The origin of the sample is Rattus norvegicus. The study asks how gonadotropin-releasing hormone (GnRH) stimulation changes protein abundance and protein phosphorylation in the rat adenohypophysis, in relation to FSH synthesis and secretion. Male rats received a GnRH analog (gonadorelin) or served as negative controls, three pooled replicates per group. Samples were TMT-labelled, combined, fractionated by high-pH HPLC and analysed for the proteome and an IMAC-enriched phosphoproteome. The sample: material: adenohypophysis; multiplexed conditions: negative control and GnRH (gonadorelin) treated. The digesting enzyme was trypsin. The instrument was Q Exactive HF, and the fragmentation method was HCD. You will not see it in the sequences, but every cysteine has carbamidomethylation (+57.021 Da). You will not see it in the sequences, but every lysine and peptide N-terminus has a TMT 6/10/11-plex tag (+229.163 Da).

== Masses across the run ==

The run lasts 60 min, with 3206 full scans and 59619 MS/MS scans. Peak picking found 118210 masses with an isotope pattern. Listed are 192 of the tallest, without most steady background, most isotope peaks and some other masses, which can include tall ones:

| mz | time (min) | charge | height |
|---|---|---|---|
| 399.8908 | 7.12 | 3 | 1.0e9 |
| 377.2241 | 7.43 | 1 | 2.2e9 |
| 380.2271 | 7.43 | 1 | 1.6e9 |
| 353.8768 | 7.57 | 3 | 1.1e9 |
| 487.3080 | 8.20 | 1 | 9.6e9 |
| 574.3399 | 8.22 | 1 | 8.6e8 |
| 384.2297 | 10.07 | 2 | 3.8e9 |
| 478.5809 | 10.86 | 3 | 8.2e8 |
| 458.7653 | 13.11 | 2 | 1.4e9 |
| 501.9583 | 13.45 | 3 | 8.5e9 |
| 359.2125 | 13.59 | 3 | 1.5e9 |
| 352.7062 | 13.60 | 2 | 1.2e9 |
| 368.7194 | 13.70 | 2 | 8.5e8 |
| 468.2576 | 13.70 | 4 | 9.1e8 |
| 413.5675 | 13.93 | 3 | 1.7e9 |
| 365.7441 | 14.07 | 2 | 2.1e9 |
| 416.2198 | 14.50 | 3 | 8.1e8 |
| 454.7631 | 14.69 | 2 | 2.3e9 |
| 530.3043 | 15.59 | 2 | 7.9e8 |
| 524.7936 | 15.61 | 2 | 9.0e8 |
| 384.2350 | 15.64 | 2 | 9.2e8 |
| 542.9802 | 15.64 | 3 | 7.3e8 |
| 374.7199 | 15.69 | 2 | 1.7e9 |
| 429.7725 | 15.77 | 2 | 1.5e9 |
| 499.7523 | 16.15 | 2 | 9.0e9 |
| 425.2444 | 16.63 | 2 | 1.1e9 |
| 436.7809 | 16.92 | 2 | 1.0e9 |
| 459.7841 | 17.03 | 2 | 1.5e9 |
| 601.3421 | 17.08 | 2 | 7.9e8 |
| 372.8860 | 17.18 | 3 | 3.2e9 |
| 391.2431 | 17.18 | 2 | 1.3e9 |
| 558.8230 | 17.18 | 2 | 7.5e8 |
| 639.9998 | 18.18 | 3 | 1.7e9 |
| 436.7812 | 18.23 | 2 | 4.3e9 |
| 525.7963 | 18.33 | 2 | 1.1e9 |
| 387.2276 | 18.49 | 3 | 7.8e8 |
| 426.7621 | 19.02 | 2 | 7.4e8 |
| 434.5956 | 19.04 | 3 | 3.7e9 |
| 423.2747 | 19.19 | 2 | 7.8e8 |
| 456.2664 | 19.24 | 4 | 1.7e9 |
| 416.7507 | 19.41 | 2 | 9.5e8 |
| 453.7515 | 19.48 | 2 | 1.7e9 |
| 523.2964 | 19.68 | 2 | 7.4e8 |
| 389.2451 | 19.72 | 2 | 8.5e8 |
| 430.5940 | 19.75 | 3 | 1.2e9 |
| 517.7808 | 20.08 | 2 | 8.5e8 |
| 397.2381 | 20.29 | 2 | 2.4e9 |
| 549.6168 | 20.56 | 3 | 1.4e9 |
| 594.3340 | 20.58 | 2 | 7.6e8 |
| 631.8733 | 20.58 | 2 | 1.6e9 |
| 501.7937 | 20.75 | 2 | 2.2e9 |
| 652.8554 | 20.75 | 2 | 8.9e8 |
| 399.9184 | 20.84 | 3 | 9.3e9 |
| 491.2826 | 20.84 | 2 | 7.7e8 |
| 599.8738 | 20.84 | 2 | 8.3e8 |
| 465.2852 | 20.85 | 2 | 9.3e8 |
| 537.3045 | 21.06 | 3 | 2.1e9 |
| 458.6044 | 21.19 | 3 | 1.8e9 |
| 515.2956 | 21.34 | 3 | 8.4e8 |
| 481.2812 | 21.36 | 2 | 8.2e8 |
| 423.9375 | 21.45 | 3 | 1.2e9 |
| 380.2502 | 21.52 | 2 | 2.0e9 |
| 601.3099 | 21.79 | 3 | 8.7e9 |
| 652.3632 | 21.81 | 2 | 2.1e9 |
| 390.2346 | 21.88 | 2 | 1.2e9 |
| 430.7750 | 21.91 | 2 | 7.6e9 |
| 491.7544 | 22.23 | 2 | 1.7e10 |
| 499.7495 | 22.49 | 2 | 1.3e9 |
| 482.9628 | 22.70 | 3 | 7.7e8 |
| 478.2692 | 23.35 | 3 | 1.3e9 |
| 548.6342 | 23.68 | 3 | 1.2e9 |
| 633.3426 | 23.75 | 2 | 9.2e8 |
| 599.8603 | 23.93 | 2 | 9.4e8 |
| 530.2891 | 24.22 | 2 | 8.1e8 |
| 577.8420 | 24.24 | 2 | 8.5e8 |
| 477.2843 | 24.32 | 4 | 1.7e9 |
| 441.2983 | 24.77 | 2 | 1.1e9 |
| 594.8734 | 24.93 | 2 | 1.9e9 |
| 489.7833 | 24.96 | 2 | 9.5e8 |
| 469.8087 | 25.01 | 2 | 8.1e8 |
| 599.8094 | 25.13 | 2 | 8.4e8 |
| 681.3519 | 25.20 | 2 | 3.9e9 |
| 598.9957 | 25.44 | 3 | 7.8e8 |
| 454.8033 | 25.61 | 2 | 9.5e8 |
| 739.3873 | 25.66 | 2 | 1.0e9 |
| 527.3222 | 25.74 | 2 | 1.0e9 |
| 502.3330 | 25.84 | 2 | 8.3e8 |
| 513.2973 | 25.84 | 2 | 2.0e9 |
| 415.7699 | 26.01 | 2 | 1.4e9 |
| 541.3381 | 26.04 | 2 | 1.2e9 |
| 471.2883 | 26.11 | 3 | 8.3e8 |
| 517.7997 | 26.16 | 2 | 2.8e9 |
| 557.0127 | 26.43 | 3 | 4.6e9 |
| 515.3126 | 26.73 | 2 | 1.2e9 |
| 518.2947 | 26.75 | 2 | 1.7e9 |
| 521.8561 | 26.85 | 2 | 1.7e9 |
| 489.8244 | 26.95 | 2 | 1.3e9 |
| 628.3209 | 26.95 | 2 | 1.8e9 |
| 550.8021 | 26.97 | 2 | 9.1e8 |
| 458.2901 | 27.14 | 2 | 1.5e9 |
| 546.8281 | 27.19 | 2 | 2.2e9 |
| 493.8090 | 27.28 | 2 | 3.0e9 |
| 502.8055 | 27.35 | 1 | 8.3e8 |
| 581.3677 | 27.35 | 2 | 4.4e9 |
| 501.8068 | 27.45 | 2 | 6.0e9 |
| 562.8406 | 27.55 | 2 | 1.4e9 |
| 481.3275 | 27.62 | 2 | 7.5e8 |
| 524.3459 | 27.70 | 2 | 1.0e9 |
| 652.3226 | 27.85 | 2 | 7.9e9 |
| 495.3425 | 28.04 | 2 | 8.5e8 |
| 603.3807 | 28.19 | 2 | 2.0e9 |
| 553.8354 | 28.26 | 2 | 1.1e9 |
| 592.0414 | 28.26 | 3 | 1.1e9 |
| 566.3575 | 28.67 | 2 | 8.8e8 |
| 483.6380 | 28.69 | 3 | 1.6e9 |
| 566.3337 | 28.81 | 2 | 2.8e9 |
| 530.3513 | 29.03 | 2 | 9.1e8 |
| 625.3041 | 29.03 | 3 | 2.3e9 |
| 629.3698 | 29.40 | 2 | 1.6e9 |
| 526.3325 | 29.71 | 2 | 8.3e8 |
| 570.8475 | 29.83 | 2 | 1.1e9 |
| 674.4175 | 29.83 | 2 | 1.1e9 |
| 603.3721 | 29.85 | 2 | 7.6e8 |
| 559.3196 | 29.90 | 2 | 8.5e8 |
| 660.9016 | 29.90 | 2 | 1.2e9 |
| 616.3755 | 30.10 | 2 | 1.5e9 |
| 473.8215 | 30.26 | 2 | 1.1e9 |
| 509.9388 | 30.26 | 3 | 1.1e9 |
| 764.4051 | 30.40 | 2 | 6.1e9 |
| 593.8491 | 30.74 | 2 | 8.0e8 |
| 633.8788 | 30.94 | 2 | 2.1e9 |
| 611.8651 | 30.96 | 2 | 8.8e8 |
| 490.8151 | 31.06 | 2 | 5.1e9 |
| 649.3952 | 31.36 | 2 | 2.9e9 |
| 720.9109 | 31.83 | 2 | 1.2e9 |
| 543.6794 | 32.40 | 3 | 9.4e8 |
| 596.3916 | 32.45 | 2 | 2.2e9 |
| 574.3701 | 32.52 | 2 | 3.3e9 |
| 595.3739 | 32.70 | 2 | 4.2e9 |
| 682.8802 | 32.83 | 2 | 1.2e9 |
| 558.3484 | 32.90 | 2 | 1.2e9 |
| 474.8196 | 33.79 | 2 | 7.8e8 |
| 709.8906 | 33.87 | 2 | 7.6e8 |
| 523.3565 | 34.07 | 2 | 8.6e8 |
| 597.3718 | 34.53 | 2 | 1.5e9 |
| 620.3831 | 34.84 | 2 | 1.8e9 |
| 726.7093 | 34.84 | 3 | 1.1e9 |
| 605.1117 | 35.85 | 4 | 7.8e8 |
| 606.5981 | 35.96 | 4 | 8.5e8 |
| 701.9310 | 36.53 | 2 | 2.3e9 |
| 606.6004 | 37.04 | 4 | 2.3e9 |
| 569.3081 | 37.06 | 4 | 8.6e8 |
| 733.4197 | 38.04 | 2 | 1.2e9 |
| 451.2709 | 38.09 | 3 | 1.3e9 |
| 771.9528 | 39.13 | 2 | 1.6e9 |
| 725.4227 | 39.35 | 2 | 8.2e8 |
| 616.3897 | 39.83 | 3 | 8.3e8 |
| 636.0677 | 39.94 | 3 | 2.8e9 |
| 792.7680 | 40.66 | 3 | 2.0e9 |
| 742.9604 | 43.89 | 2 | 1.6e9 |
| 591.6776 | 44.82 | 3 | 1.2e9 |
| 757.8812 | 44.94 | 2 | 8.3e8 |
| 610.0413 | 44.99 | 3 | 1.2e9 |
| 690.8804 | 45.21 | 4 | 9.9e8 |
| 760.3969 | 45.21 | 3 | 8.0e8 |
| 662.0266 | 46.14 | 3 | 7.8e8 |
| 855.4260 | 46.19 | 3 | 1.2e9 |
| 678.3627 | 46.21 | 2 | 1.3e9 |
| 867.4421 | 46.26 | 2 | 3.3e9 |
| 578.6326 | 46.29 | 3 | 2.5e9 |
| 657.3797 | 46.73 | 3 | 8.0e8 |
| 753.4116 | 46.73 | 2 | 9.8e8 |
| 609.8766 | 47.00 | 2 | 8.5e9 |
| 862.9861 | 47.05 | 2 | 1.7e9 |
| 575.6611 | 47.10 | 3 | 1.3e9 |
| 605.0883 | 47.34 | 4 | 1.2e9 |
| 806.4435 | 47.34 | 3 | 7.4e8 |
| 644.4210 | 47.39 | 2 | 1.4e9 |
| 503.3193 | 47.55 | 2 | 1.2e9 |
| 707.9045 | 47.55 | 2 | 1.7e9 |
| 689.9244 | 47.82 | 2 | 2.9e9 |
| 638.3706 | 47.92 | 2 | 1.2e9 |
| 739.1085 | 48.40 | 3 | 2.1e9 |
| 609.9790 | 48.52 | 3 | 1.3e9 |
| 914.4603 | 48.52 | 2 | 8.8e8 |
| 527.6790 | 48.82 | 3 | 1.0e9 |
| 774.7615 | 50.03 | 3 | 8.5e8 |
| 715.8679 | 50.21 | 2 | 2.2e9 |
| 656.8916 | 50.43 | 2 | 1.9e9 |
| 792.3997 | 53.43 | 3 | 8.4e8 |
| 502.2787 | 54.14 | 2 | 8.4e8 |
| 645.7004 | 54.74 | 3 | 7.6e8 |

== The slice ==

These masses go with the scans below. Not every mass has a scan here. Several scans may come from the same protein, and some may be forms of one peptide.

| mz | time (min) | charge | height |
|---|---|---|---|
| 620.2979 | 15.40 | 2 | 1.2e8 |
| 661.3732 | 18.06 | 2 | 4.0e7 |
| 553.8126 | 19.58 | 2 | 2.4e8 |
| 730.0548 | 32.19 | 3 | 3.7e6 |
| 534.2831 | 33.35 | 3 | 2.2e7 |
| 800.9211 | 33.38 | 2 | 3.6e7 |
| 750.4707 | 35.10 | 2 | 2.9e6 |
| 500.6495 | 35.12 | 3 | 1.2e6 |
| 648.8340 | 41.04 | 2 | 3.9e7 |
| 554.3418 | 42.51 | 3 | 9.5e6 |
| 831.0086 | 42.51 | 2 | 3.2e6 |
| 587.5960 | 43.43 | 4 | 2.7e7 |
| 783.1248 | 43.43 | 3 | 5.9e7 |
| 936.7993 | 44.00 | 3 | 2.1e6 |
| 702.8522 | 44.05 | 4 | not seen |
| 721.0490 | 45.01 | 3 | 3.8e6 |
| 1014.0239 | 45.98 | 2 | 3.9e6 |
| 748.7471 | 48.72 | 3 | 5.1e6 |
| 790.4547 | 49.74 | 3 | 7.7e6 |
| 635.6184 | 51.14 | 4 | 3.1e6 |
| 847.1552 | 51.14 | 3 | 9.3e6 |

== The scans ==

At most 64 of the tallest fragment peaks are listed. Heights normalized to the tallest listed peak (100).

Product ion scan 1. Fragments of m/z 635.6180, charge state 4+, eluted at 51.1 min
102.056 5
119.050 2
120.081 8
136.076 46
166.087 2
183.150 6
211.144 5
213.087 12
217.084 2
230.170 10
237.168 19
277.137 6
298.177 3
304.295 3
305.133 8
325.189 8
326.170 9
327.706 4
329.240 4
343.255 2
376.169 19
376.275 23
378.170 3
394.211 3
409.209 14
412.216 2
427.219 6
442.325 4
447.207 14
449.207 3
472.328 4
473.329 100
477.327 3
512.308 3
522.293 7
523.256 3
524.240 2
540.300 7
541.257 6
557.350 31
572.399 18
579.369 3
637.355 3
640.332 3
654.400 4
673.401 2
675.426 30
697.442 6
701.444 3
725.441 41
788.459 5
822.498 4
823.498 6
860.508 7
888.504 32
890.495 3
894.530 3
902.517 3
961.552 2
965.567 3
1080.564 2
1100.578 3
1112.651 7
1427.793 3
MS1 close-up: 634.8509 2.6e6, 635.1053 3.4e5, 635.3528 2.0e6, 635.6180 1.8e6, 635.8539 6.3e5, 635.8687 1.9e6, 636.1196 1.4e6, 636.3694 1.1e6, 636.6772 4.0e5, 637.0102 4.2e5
Ion assignments: 473.329 -> y2, 136.076 -> Y immonium, 725.441 -> b5, 888.504 -> b6, 557.350 -> b3, 376.275 -> y1, 237.168 -> y2^2, 572.399 -> y3, 213.087 -> internal DP, 230.170 -> cleaved tag, 326.170 -> internal LDP, 325.189 -> internal PLN, 540.300 -> internal PDITL, 860.508 -> a6, 1112.651 -> y8, 183.150 -> internal LP-28, 427.219 -> internal PDIT, 697.442 -> a5, 211.144 -> internal LP, 102.056 -> E immonium, 442.325 -> b2, 329.240 -> b1, 654.400 -> b4, 902.517 -> y6, 1427.793 -> b11, 1100.578 -> b8, 637.355 -> internal PDITLP, 701.444 -> y4, 640.332 -> internal PLNSEV, 412.216 -> internal PLNS, 217.084 -> internal SE
Putative peptide: VLDPAYPDITLPLNSEVPK
Confidence: near certain
Protein: Ubiquitin conjugation factor E4 (Ube4b, A0A8I6GAW9)

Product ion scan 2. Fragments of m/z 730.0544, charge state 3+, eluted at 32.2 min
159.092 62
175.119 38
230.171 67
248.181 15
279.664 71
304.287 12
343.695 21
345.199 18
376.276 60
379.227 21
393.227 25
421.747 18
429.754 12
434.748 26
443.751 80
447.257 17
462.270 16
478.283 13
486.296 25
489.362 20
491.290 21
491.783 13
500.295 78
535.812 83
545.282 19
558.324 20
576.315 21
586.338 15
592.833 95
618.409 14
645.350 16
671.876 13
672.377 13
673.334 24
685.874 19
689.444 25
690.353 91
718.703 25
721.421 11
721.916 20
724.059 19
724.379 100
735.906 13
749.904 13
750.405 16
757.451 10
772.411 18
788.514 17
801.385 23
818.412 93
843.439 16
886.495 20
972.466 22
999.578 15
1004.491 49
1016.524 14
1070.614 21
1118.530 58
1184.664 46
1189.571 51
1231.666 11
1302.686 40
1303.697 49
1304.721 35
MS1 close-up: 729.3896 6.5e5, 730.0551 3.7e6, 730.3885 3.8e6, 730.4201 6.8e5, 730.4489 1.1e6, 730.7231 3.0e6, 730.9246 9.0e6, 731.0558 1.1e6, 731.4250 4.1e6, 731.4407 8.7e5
Ion assignments: 724.379 -> p-17^3, 592.833 -> b9^2, 818.412 -> y7, 690.353 -> y6, 535.812 -> b8^2, 443.751 -> b6^2, 500.295 -> b7^2, 279.664 -> b3^2, 230.171 -> cleaved tag, 159.092 -> W immonium, 1118.530 -> y9, 1189.571 -> y10, 1004.491 -> y8, 1184.664 -> b9, 175.119 -> y1, 434.748 -> b6-18^2, 393.227 -> b5^2, 673.334 -> y6-17, 801.385 -> y7-17, 491.290 -> b7-18^2, 343.695 -> b4^2, 1070.614 -> b8, 576.315 -> y5, 558.324 -> b3, 886.495 -> b6, 685.874 -> b10^2, 462.270 -> y4, 750.405 -> b11^2 13C, 999.578 -> b7, 749.904 -> b11^2, 491.783 -> b7-17^2
Putative peptide: RGDQVTLANWQNNSSLR
Confidence: near certain
Protein: Translation initiation factor eIF2B subunit delta (Eif2b4, Q63186)

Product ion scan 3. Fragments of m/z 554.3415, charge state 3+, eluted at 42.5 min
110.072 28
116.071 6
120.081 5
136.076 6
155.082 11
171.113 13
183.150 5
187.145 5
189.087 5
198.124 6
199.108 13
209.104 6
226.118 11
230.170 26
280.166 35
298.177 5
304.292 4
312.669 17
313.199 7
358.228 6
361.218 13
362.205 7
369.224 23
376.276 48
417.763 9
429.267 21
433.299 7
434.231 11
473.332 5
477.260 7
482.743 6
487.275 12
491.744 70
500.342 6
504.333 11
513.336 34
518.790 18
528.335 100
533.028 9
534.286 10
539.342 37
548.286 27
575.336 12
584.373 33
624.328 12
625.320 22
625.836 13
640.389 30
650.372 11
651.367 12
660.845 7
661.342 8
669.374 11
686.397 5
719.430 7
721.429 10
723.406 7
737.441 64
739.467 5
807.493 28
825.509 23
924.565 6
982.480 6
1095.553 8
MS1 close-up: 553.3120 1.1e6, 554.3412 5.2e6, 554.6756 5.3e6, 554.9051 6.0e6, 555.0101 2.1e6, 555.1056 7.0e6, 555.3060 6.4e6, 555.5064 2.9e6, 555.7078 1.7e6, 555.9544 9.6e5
Ion assignments: 528.335 -> b3, 737.441 -> y4, 376.276 -> y1, 539.342 -> y2, 280.166 -> internal PIS-18, 640.389 -> y3, 807.493 -> b6-18, 230.170 -> cleaved tag, 825.509 -> b6, 369.224 -> y4^2, 429.267 -> b2, 719.430 -> y4-18, 924.565 -> b7, 358.228 -> b1, 500.342 -> a3, 136.076 -> Y immonium, 298.177 -> internal PIS
Putative peptide: QAVPISVPTYK
Confidence: near certain
Protein: Sorting nexin-27 (Snx27, Q8K4V4)

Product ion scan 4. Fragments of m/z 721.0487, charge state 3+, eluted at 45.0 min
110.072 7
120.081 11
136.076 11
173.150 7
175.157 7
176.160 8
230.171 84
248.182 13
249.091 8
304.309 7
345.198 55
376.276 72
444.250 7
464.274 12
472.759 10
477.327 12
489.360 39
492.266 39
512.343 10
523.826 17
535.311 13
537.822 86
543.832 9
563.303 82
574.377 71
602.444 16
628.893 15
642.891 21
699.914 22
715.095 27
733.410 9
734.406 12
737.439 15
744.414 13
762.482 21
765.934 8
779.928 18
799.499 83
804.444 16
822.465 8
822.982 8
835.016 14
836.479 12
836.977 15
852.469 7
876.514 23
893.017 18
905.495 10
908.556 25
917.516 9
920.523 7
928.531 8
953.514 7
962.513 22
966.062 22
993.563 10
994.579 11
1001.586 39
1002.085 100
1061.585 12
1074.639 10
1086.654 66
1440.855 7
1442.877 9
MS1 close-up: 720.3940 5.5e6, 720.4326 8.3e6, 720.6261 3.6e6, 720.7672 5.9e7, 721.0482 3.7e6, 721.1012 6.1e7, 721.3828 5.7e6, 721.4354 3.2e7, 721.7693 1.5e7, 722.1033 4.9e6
Ion assignments: 230.171 -> cleaved tag, 563.303 -> b3, 376.276 -> y1, 574.377 -> y3, 962.513 -> b8, 804.444 -> b6, 737.439 -> y4, 535.311 -> a3, 1061.585 -> b9, 477.327 -> y2, 136.076 -> Y immonium, 120.081 -> F immonium, 905.495 -> b7, 733.410 -> b5, 852.469 -> y5, 953.514 -> y6
Putative peptide: AFDLGATGVM[Oxidation]TDYPTK
Confidence: near certain
Protein: Lysophospholipase D GDPD1 (Gdpd1, Q0VGK4)
Likely also present: DFAPGKPLNCIIK (3+), giving 489.360 -> y2, 492.266 -> b2, 602.444 -> y3, 876.514 -> y5, 1074.639 -> b6, 1086.654 -> y7

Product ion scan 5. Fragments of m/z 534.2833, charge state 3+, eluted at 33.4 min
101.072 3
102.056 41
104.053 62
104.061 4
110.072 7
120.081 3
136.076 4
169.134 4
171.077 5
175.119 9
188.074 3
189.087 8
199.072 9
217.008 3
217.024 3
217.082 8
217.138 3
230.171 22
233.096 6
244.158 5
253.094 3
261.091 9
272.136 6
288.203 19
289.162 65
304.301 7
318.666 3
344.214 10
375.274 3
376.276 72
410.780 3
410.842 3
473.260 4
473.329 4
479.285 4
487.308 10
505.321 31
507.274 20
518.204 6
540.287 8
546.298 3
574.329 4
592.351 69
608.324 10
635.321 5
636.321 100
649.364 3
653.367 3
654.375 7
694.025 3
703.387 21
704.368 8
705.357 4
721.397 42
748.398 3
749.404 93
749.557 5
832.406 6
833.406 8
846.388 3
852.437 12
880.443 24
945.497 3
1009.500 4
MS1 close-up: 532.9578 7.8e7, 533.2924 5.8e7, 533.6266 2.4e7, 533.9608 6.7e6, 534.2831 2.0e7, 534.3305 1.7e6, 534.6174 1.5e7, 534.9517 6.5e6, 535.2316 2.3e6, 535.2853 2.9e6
Ion assignments: 636.321 -> b3, 749.404 -> b4, 376.276 -> y1, 592.351 -> y3, 104.053 -> M immonium, 721.397 -> y4, 102.056 -> E immonium, 505.321 -> y2, 880.443 -> b5, 230.171 -> cleaved tag, 703.387 -> y4-18, 507.274 -> b2, 852.437 -> y5, 487.308 -> y2-18, 608.324 -> a3, 344.214 -> b1, 199.072 -> internal ES-18, 261.091 -> internal ME, 189.087 -> internal ES-28, 704.368 -> y4-17, 217.082 -> internal ES, 233.096 -> internal ME-28, 244.158 -> y2-18^2, 1009.500 -> b6, 479.285 -> a2, 136.076 -> Y immonium
Putative peptide: NYELMESEK
Confidence: near certain
Protein: Erlin-2 (Erlin2, B5DEH2)

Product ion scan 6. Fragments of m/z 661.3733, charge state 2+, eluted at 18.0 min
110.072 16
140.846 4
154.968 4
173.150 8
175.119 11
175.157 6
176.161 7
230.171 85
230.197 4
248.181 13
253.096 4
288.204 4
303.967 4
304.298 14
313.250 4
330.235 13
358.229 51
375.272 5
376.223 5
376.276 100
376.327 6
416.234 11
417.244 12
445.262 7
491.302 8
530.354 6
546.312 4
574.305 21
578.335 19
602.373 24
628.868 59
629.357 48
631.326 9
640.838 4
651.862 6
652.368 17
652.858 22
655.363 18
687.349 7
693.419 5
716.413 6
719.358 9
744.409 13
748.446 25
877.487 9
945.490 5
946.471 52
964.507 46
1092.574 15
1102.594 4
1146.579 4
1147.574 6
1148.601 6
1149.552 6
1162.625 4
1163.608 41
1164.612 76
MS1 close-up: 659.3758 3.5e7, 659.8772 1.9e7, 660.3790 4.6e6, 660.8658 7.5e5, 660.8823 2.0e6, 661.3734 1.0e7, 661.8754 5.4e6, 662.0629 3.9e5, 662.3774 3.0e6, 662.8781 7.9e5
Ion assignments: 376.276 -> y1, 230.171 -> cleaved tag, 946.471 -> b7, 358.229 -> b1, 964.507 -> y7, 748.446 -> y5, 652.858 -> p-17^2, 574.305 -> b3, 578.335 -> y3, 652.368 -> p-18^2, 330.235 -> a1, 744.409 -> b5, 877.487 -> y6, 631.326 -> b4, 491.302 -> y2, 445.262 -> b2, 716.413 -> a5, 546.312 -> a3
Putative peptide: QSEGLSDK
Confidence: near certain
Protein: Erlin-2 (Erlin2, B5DEH2)

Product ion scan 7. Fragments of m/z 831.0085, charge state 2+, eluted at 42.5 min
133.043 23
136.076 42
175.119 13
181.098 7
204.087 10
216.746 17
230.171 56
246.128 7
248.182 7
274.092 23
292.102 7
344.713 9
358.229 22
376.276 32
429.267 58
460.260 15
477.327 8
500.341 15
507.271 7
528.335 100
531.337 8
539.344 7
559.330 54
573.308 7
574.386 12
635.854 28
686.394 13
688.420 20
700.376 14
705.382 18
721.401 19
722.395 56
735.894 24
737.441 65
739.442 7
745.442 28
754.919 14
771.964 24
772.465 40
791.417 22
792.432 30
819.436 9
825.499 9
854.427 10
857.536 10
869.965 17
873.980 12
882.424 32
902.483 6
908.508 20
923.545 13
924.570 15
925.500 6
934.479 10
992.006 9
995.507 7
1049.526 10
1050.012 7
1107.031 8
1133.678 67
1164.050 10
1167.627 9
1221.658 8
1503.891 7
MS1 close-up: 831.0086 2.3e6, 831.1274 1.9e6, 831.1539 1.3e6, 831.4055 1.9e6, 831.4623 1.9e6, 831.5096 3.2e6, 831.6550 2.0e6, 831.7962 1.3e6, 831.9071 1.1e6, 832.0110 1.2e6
The same neutral mass as scan 3, in a different charge state and at about the same time. Shared peaks include that scan's b1, b2, b3, b6, b7, y1, y2 and y4.
Ion assignments: 528.335 -> b3, 1133.678 -> y8, 737.441 -> y4, 429.267 -> b2, 230.171 -> cleaved tag, 136.076 -> Y immonium, 376.276 -> y1, 358.229 -> b1, 924.570 -> b7, 500.341 -> a3, 923.545 -> y6, 825.499 -> b6, 539.344 -> y2
Putative peptide: QAVPISVPTYK
Confidence: near certain
Protein: Sorting nexin-27 (Snx27, Q8K4V4)
Likely also present: ETVYCLNDDDETEVSKEDTIQGFR (4+), giving 175.119 -> y1, 460.260 -> b2, 507.271 -> y4, 559.330 -> b3, 721.401 -> y6, 722.395 -> b4, 882.424 -> b5, 995.507 -> b6

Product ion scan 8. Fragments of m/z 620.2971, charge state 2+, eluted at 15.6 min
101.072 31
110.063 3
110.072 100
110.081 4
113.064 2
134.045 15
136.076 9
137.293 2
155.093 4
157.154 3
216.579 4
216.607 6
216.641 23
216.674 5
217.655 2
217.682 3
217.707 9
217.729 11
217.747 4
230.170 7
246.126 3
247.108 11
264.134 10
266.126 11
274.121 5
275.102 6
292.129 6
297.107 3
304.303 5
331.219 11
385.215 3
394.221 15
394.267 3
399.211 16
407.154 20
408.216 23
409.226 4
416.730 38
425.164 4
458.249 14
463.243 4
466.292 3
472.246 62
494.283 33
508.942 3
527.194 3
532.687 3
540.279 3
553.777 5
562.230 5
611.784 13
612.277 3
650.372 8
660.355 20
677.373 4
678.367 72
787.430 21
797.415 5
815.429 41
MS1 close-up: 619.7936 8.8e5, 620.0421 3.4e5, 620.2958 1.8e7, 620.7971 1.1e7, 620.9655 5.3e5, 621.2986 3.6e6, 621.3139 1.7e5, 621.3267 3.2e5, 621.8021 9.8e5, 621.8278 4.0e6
Ion assignments: 110.072 -> H immonium, 678.367 -> b4, 472.246 -> b6^2, 815.429 -> b5, 494.283 -> b2, 101.072 -> Q immonium, 408.216 -> b5^2, 787.430 -> a5, 660.355 -> b4-18, 407.154 -> y3-18, 399.211 -> b5-18^2, 134.045 -> y1, 611.784 -> p-17^2, 266.126 -> internal HQ, 331.219 -> b1, 264.134 -> internal QY-28, 136.076 -> Y immonium, 650.372 -> a4, 230.170 -> cleaved tag, 292.129 -> internal QY, 797.415 -> b5-18, 553.777 -> b7^2, 562.230 -> y4, 463.243 -> b6-18^2, 425.164 -> y3, 297.107 -> y2, 466.292 -> a2
Putative peptide: TYPSHQYD
Confidence: near certain
Protein: a variant or close relative of Flavin reductase (NADPH) (Blvrb, A0A8I5ZUN1)

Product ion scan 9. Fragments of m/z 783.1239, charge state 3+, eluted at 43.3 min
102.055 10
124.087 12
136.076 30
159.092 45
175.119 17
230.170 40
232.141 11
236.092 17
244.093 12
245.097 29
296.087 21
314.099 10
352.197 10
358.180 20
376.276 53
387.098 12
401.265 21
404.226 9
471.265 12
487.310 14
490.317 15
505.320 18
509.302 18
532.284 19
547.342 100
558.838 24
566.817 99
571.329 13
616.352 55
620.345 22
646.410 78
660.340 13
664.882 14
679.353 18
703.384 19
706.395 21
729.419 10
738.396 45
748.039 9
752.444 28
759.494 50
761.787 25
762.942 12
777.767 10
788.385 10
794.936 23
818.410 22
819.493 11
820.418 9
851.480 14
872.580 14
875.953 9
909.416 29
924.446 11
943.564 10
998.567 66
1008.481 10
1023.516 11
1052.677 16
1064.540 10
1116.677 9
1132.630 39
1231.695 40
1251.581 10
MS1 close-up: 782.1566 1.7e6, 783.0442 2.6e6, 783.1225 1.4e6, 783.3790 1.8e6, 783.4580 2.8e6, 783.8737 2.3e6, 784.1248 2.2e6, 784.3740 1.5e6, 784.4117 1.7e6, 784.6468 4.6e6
Ion assignments: 547.342 -> y3, 566.817 -> b6^2, 646.410 -> y4, 616.352 -> b7^2, 376.276 -> y1, 759.494 -> y5, 738.396 -> b9^2, 1231.695 -> b7, 230.170 -> cleaved tag, 1132.630 -> b6, 245.097 -> internal PM[Oxidation], 761.787 -> p-64^3, 558.838 -> y8^2, 794.936 -> b10^2, 401.265 -> b3^2, 358.180 -> internal PM[Oxidation]I, 509.302 -> b5^2, 490.317 -> y2, 851.480 -> b11^2, 872.580 -> y6, 664.882 -> b8^2, 471.265 -> internal PM[Oxidation]IL, 1116.677 -> y8
Putative peptide: VKDTDDVPM[Oxidation]ILVGNK
Confidence: near certain
Protein: Ras-related protein Rap-1b (Rap1b, Q62636)
Likely also present: GESFDSGVSSSIGTEPDSVEQQFGAGATR (4+), giving 175.119 -> y1, 404.226 -> y4, 532.284 -> y6, 679.353 -> y7, 909.416 -> b7, 1008.481 -> b8

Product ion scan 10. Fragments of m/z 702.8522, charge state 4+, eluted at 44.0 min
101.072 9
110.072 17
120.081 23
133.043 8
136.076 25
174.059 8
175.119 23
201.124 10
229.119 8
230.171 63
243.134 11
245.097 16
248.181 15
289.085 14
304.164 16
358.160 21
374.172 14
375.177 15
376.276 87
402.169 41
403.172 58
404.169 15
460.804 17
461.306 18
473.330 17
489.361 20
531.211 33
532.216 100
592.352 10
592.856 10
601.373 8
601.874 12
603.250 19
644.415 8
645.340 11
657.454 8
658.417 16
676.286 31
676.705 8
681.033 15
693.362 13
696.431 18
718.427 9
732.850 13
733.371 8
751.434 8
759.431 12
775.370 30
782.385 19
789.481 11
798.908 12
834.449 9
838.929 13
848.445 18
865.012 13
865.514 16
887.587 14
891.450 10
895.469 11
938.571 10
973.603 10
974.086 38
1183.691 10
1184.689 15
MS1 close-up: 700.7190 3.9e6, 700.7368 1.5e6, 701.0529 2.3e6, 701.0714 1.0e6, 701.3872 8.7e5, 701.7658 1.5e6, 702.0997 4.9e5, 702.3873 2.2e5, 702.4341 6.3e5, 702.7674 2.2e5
Ion assignments: 230.171 -> cleaved tag, 531.211 -> y4-17, 775.370 -> b5, 175.119 -> y1, 782.385 -> y11^2, 304.164 -> y2, 732.850 -> y10^2, 838.929 -> y12^2, 895.469 -> y13^2, 133.043 -> C(cam) immonium
Putative peptide: DTDDVPM[Oxidation]ILVGNKCDLEDER
Confidence: very likely
Protein: Ras-related protein Rap-1b (Rap1b, Q62636)

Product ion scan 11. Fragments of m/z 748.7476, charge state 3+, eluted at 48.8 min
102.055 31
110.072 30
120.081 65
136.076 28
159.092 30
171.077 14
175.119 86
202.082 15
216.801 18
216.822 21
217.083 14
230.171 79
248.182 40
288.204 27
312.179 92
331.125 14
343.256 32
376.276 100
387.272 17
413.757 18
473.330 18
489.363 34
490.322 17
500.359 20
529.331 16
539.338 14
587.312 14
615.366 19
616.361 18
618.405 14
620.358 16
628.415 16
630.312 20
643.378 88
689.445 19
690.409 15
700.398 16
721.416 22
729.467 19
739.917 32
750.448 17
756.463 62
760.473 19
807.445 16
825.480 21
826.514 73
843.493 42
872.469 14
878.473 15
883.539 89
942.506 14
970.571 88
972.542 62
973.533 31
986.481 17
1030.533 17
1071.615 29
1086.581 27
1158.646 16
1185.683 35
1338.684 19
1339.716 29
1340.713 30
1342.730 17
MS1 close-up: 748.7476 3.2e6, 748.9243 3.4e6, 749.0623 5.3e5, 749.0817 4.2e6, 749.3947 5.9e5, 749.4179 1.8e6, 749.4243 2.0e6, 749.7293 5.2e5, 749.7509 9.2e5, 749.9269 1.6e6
Ion assignments: 883.539 -> y8, 643.378 -> b3, 970.571 -> y9, 175.119 -> y1, 230.171 -> cleaved tag, 826.514 -> y7, 972.542 -> b6, 756.463 -> b4, 843.493 -> b5, 343.256 -> b1, 102.055 -> E immonium, 159.092 -> W immonium, 1071.615 -> y10, 1086.581 -> b7, 288.204 -> y2, 825.480 -> b5-18, 500.359 -> y4, 729.467 -> y6, 413.757 -> y7^2, 387.272 -> y3, 628.415 -> y5, 529.331 -> b2, 1158.646 -> y11, 202.082 -> internal NS, 217.083 -> internal SE, 331.125 -> internal SEN
Putative peptide: IWNLSENSTSGPTQLVLR
Confidence: near certain
Protein: F-box-like/WD repeat-containing protein TBL1XR1 (Tbl1xr1, A6IHE1)

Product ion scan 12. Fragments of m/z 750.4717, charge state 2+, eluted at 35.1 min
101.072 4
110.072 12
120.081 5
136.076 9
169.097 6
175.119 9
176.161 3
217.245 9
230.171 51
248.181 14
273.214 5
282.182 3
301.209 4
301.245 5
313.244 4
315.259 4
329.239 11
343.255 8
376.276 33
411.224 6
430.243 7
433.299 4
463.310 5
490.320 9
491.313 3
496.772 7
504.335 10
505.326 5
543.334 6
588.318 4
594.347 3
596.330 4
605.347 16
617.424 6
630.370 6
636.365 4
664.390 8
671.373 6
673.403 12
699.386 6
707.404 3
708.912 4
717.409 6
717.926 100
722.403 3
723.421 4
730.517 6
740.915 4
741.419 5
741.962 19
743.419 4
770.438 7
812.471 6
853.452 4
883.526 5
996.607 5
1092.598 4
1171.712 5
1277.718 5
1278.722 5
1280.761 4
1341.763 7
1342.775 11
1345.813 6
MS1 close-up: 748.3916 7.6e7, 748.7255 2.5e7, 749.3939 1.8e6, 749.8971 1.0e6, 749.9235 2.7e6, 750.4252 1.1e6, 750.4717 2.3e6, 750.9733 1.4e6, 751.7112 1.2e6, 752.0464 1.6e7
Ion assignments: 230.171 -> cleaved tag, 376.276 -> y1, 741.962 -> p-17^2, 329.239 -> b1, 504.335 -> y2, 770.438 -> b5, 617.424 -> y3, 671.373 -> b4, 996.607 -> b7, 301.245 -> a1, 883.526 -> b6, 1171.712 -> y8, 101.072 -> Q immonium
Putative peptide: VNNNVLIQK
Confidence: near certain
Protein: Lysophospholipase D GDPD1 (Gdpd1, Q0VGK4)

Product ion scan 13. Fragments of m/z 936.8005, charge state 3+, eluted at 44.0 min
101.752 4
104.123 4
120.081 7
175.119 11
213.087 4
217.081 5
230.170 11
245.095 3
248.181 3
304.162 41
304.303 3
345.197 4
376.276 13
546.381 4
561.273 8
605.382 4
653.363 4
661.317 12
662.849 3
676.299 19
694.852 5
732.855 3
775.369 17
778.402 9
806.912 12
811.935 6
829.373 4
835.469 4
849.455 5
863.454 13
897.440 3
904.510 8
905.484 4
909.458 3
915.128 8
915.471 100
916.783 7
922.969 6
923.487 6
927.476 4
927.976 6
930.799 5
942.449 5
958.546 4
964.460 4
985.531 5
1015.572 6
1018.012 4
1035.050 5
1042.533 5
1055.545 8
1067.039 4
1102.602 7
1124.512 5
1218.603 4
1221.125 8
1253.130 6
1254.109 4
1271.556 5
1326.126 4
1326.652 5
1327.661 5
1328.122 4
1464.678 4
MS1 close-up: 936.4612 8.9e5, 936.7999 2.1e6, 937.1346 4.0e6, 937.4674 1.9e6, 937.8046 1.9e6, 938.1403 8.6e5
Same neutral mass as scan 10, in a different charge state and at about the same time. Recurring here: that scan's b5, y1, y2 and y10^2.
Ion assignments: 915.471 -> p-64^3, 304.162 -> y2, 676.299 -> b4, 775.369 -> b5, 661.317 -> y5, 175.119 -> y1, 230.170 -> cleaved tag, 561.273 -> b3, 1253.130 -> b18^2, 930.799 -> p-18^3, 345.197 -> b1, 732.855 -> y10^2
Putative peptide: DTDDVPM[Oxidation]ILVGNKCDLEDER
Confidence: very likely
Protein: Ras-related protein Rap-1b (Rap1b, Q62636)

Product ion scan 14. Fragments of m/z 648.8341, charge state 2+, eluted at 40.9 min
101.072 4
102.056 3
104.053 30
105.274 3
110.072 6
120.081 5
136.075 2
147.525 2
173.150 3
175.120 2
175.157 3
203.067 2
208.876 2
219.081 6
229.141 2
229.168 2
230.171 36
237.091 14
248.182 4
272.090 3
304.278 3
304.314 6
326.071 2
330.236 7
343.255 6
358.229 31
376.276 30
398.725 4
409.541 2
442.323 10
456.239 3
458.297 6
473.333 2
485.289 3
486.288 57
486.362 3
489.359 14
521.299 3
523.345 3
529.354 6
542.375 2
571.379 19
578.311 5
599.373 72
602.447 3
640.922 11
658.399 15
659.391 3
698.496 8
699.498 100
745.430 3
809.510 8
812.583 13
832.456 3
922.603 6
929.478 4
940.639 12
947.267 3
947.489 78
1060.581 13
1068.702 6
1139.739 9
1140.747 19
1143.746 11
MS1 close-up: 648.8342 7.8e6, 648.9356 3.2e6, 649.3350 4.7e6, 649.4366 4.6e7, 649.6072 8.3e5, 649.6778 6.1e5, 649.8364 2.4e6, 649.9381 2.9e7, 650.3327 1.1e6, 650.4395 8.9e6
Ion assignments: 947.489 -> b7, 230.171 -> cleaved tag, 104.053 -> M immonium, 658.399 -> b4, 237.091 -> y2, 1060.581 -> b8, 442.323 -> b2, 529.354 -> b3, 219.081 -> y2-18, 343.255 -> b1, 929.478 -> b7-18, 745.430 -> b5, 102.056 -> E immonium, 832.456 -> b6
Putative peptide: LVSESSDIMS
Confidence: near certain
Protein: Keratin, type II cytoskeletal 8 (Krt8, Q10758) (or a close relative)

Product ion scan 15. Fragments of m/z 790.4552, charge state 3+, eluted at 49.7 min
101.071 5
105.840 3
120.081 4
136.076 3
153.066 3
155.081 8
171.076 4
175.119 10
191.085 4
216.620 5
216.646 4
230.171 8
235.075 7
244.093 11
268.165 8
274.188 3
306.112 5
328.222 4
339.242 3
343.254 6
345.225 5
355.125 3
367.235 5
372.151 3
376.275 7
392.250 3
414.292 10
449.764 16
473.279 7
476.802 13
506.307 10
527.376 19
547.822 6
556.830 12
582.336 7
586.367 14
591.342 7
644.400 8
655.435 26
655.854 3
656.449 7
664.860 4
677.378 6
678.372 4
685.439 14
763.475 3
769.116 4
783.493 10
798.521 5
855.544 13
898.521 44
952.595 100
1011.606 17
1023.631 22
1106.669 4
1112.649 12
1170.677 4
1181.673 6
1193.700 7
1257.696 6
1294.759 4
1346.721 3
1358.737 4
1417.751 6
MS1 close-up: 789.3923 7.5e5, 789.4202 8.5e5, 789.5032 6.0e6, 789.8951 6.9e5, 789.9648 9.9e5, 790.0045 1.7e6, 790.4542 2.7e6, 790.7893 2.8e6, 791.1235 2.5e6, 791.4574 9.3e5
Ion assignments: 952.595 -> y9, 898.521 -> b6, 655.435 -> b4, 1023.631 -> y10, 527.376 -> b3, 1011.606 -> b7, 586.367 -> y5, 685.439 -> y6, 476.802 -> y9^2, 855.544 -> y8, 1112.649 -> b8, 244.093 -> internal QD, 783.493 -> b5, 175.119 -> y1, 414.292 -> b2, 268.165 -> internal PGL, 155.081 -> internal PG, 230.171 -> cleaved tag, 473.279 -> y4, 235.075 -> internal SM[Oxidation], 1193.700 -> y12-64, 1181.673 -> b9-18, 343.254 -> b1, 1417.751 -> b11, 1257.696 -> y12, 367.235 -> internal PGLV, 798.521 -> y7, 345.225 -> y3, 101.071 -> Q immonium, 306.112 -> internal SM[Oxidation]A, 1106.669 -> y11-64, 1170.677 -> y11, 769.116 -> p-64^3, 1358.737 -> y13, 274.188 -> y2, 1346.721 -> b10, 372.151 -> internal QQD
Putative peptide: LALQQDLTSM[Oxidation]APGLVIQAVR
Confidence: near certain
Protein: Erlin-2 (Erlin2, B5DEH2)

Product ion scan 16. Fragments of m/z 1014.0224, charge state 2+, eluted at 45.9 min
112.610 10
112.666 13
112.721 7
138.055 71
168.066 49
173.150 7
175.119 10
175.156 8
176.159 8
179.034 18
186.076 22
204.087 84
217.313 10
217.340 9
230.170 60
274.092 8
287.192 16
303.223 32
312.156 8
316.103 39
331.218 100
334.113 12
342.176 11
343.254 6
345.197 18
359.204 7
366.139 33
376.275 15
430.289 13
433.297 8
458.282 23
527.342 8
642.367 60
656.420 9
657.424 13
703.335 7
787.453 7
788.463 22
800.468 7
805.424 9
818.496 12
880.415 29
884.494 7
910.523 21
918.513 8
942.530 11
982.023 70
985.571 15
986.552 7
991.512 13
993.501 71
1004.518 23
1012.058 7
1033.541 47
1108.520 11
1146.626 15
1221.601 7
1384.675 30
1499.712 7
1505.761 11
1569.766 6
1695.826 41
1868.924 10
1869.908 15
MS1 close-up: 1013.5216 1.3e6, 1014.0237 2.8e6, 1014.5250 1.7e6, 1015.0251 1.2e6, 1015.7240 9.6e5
Ion assignments: 331.218 -> b1, 993.501 -> y9, 642.367 -> b4, 230.170 -> cleaved tag, 1033.541 -> b7, 1695.826 -> y15, 303.223 -> a1, 1384.675 -> y12, 880.415 -> y8, 1004.518 -> p-18^2, 1146.626 -> b8, 342.176 -> y3-17, 1108.520 -> y10, 175.119 -> y1, 805.424 -> b5, 312.156 -> internal PVD, 527.342 -> b3, 918.513 -> b6, 1499.712 -> y13, 359.204 -> y3, 703.335 -> internal PVDYID, 1221.601 -> y11
Putative peptide: TPVDYIDLPYSSSPSR via the M+1 peak
Confidence: very likely
Protein: RCG57450 (rCG_57450, A6JH59)

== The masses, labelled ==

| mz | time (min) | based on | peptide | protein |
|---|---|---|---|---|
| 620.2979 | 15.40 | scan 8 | TYPSHQYD | a variant or close relative of Blvrb |
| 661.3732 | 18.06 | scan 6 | QSEGLSDK | Erlin2 |
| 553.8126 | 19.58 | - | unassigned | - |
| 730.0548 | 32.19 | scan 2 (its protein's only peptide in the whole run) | RGDQVTLANWQNNSSLR | Eif2b4 (rests on one peptide) |
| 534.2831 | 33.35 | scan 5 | NYELMESEK | Erlin2 |
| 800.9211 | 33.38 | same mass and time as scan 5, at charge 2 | NYELMESEK | Erlin2 |
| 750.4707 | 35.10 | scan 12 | VNNNVLIQK | Gdpd1 |
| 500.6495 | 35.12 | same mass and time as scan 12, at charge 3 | VNNNVLIQK | Gdpd1 |
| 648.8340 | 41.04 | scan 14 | LVSESSDIMS | Krt8 (or a close relative) |
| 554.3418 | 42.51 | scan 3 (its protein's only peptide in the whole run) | QAVPISVPTYK | Snx27 (rests on one peptide) |
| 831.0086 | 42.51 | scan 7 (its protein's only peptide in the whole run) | QAVPISVPTYK | Snx27 (rests on one peptide) |
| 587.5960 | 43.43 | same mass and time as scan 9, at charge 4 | VKDTDDVPM[Oxidation]ILVGNK | Rap1b |
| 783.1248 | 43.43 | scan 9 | VKDTDDVPM[Oxidation]ILVGNK | Rap1b |
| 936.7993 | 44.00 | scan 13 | DTDDVPM[Oxidation]ILVGNKCDLEDER | Rap1b |
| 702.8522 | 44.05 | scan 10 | DTDDVPM[Oxidation]ILVGNKCDLEDER | Rap1b |
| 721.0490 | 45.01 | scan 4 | AFDLGATGVM[Oxidation]TDYPTK | Gdpd1 |
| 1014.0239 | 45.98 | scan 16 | TPVDYIDLPYSSSPSR via the M+1 peak | RCG57450 (A6JH59) |
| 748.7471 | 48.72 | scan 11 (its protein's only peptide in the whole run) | IWNLSENSTSGPTQLVLR | Tbl1xr1 (rests on one peptide) |
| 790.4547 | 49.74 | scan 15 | LALQQDLTSM[Oxidation]APGLVIQAVR | Erlin2 |
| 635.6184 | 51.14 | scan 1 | VLDPAYPDITLPLNSEVPK | Ube4b |
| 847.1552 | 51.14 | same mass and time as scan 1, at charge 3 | VLDPAYPDITLPLNSEVPK | Ube4b |

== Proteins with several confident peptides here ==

- Scans 4 and 12: 2 peptides of Lysophospholipase D GDPD1 (Gdpd1, Q0VGK4). These scans cover residues 154-162 and 289-304 of its 314 residues.
- Scans 5, 6 and 15: 3 peptides of Erlin-2 (Erlin2, B5DEH2). These scans cover residues 150-169, 182-190 and 315-322 of its 339 residues.
- Scans 9, 10 and 13: 2 peptides of Ras-related protein Rap-1b (Rap1b, Q62636). These scans cover residues 103-124 of its 184 residues.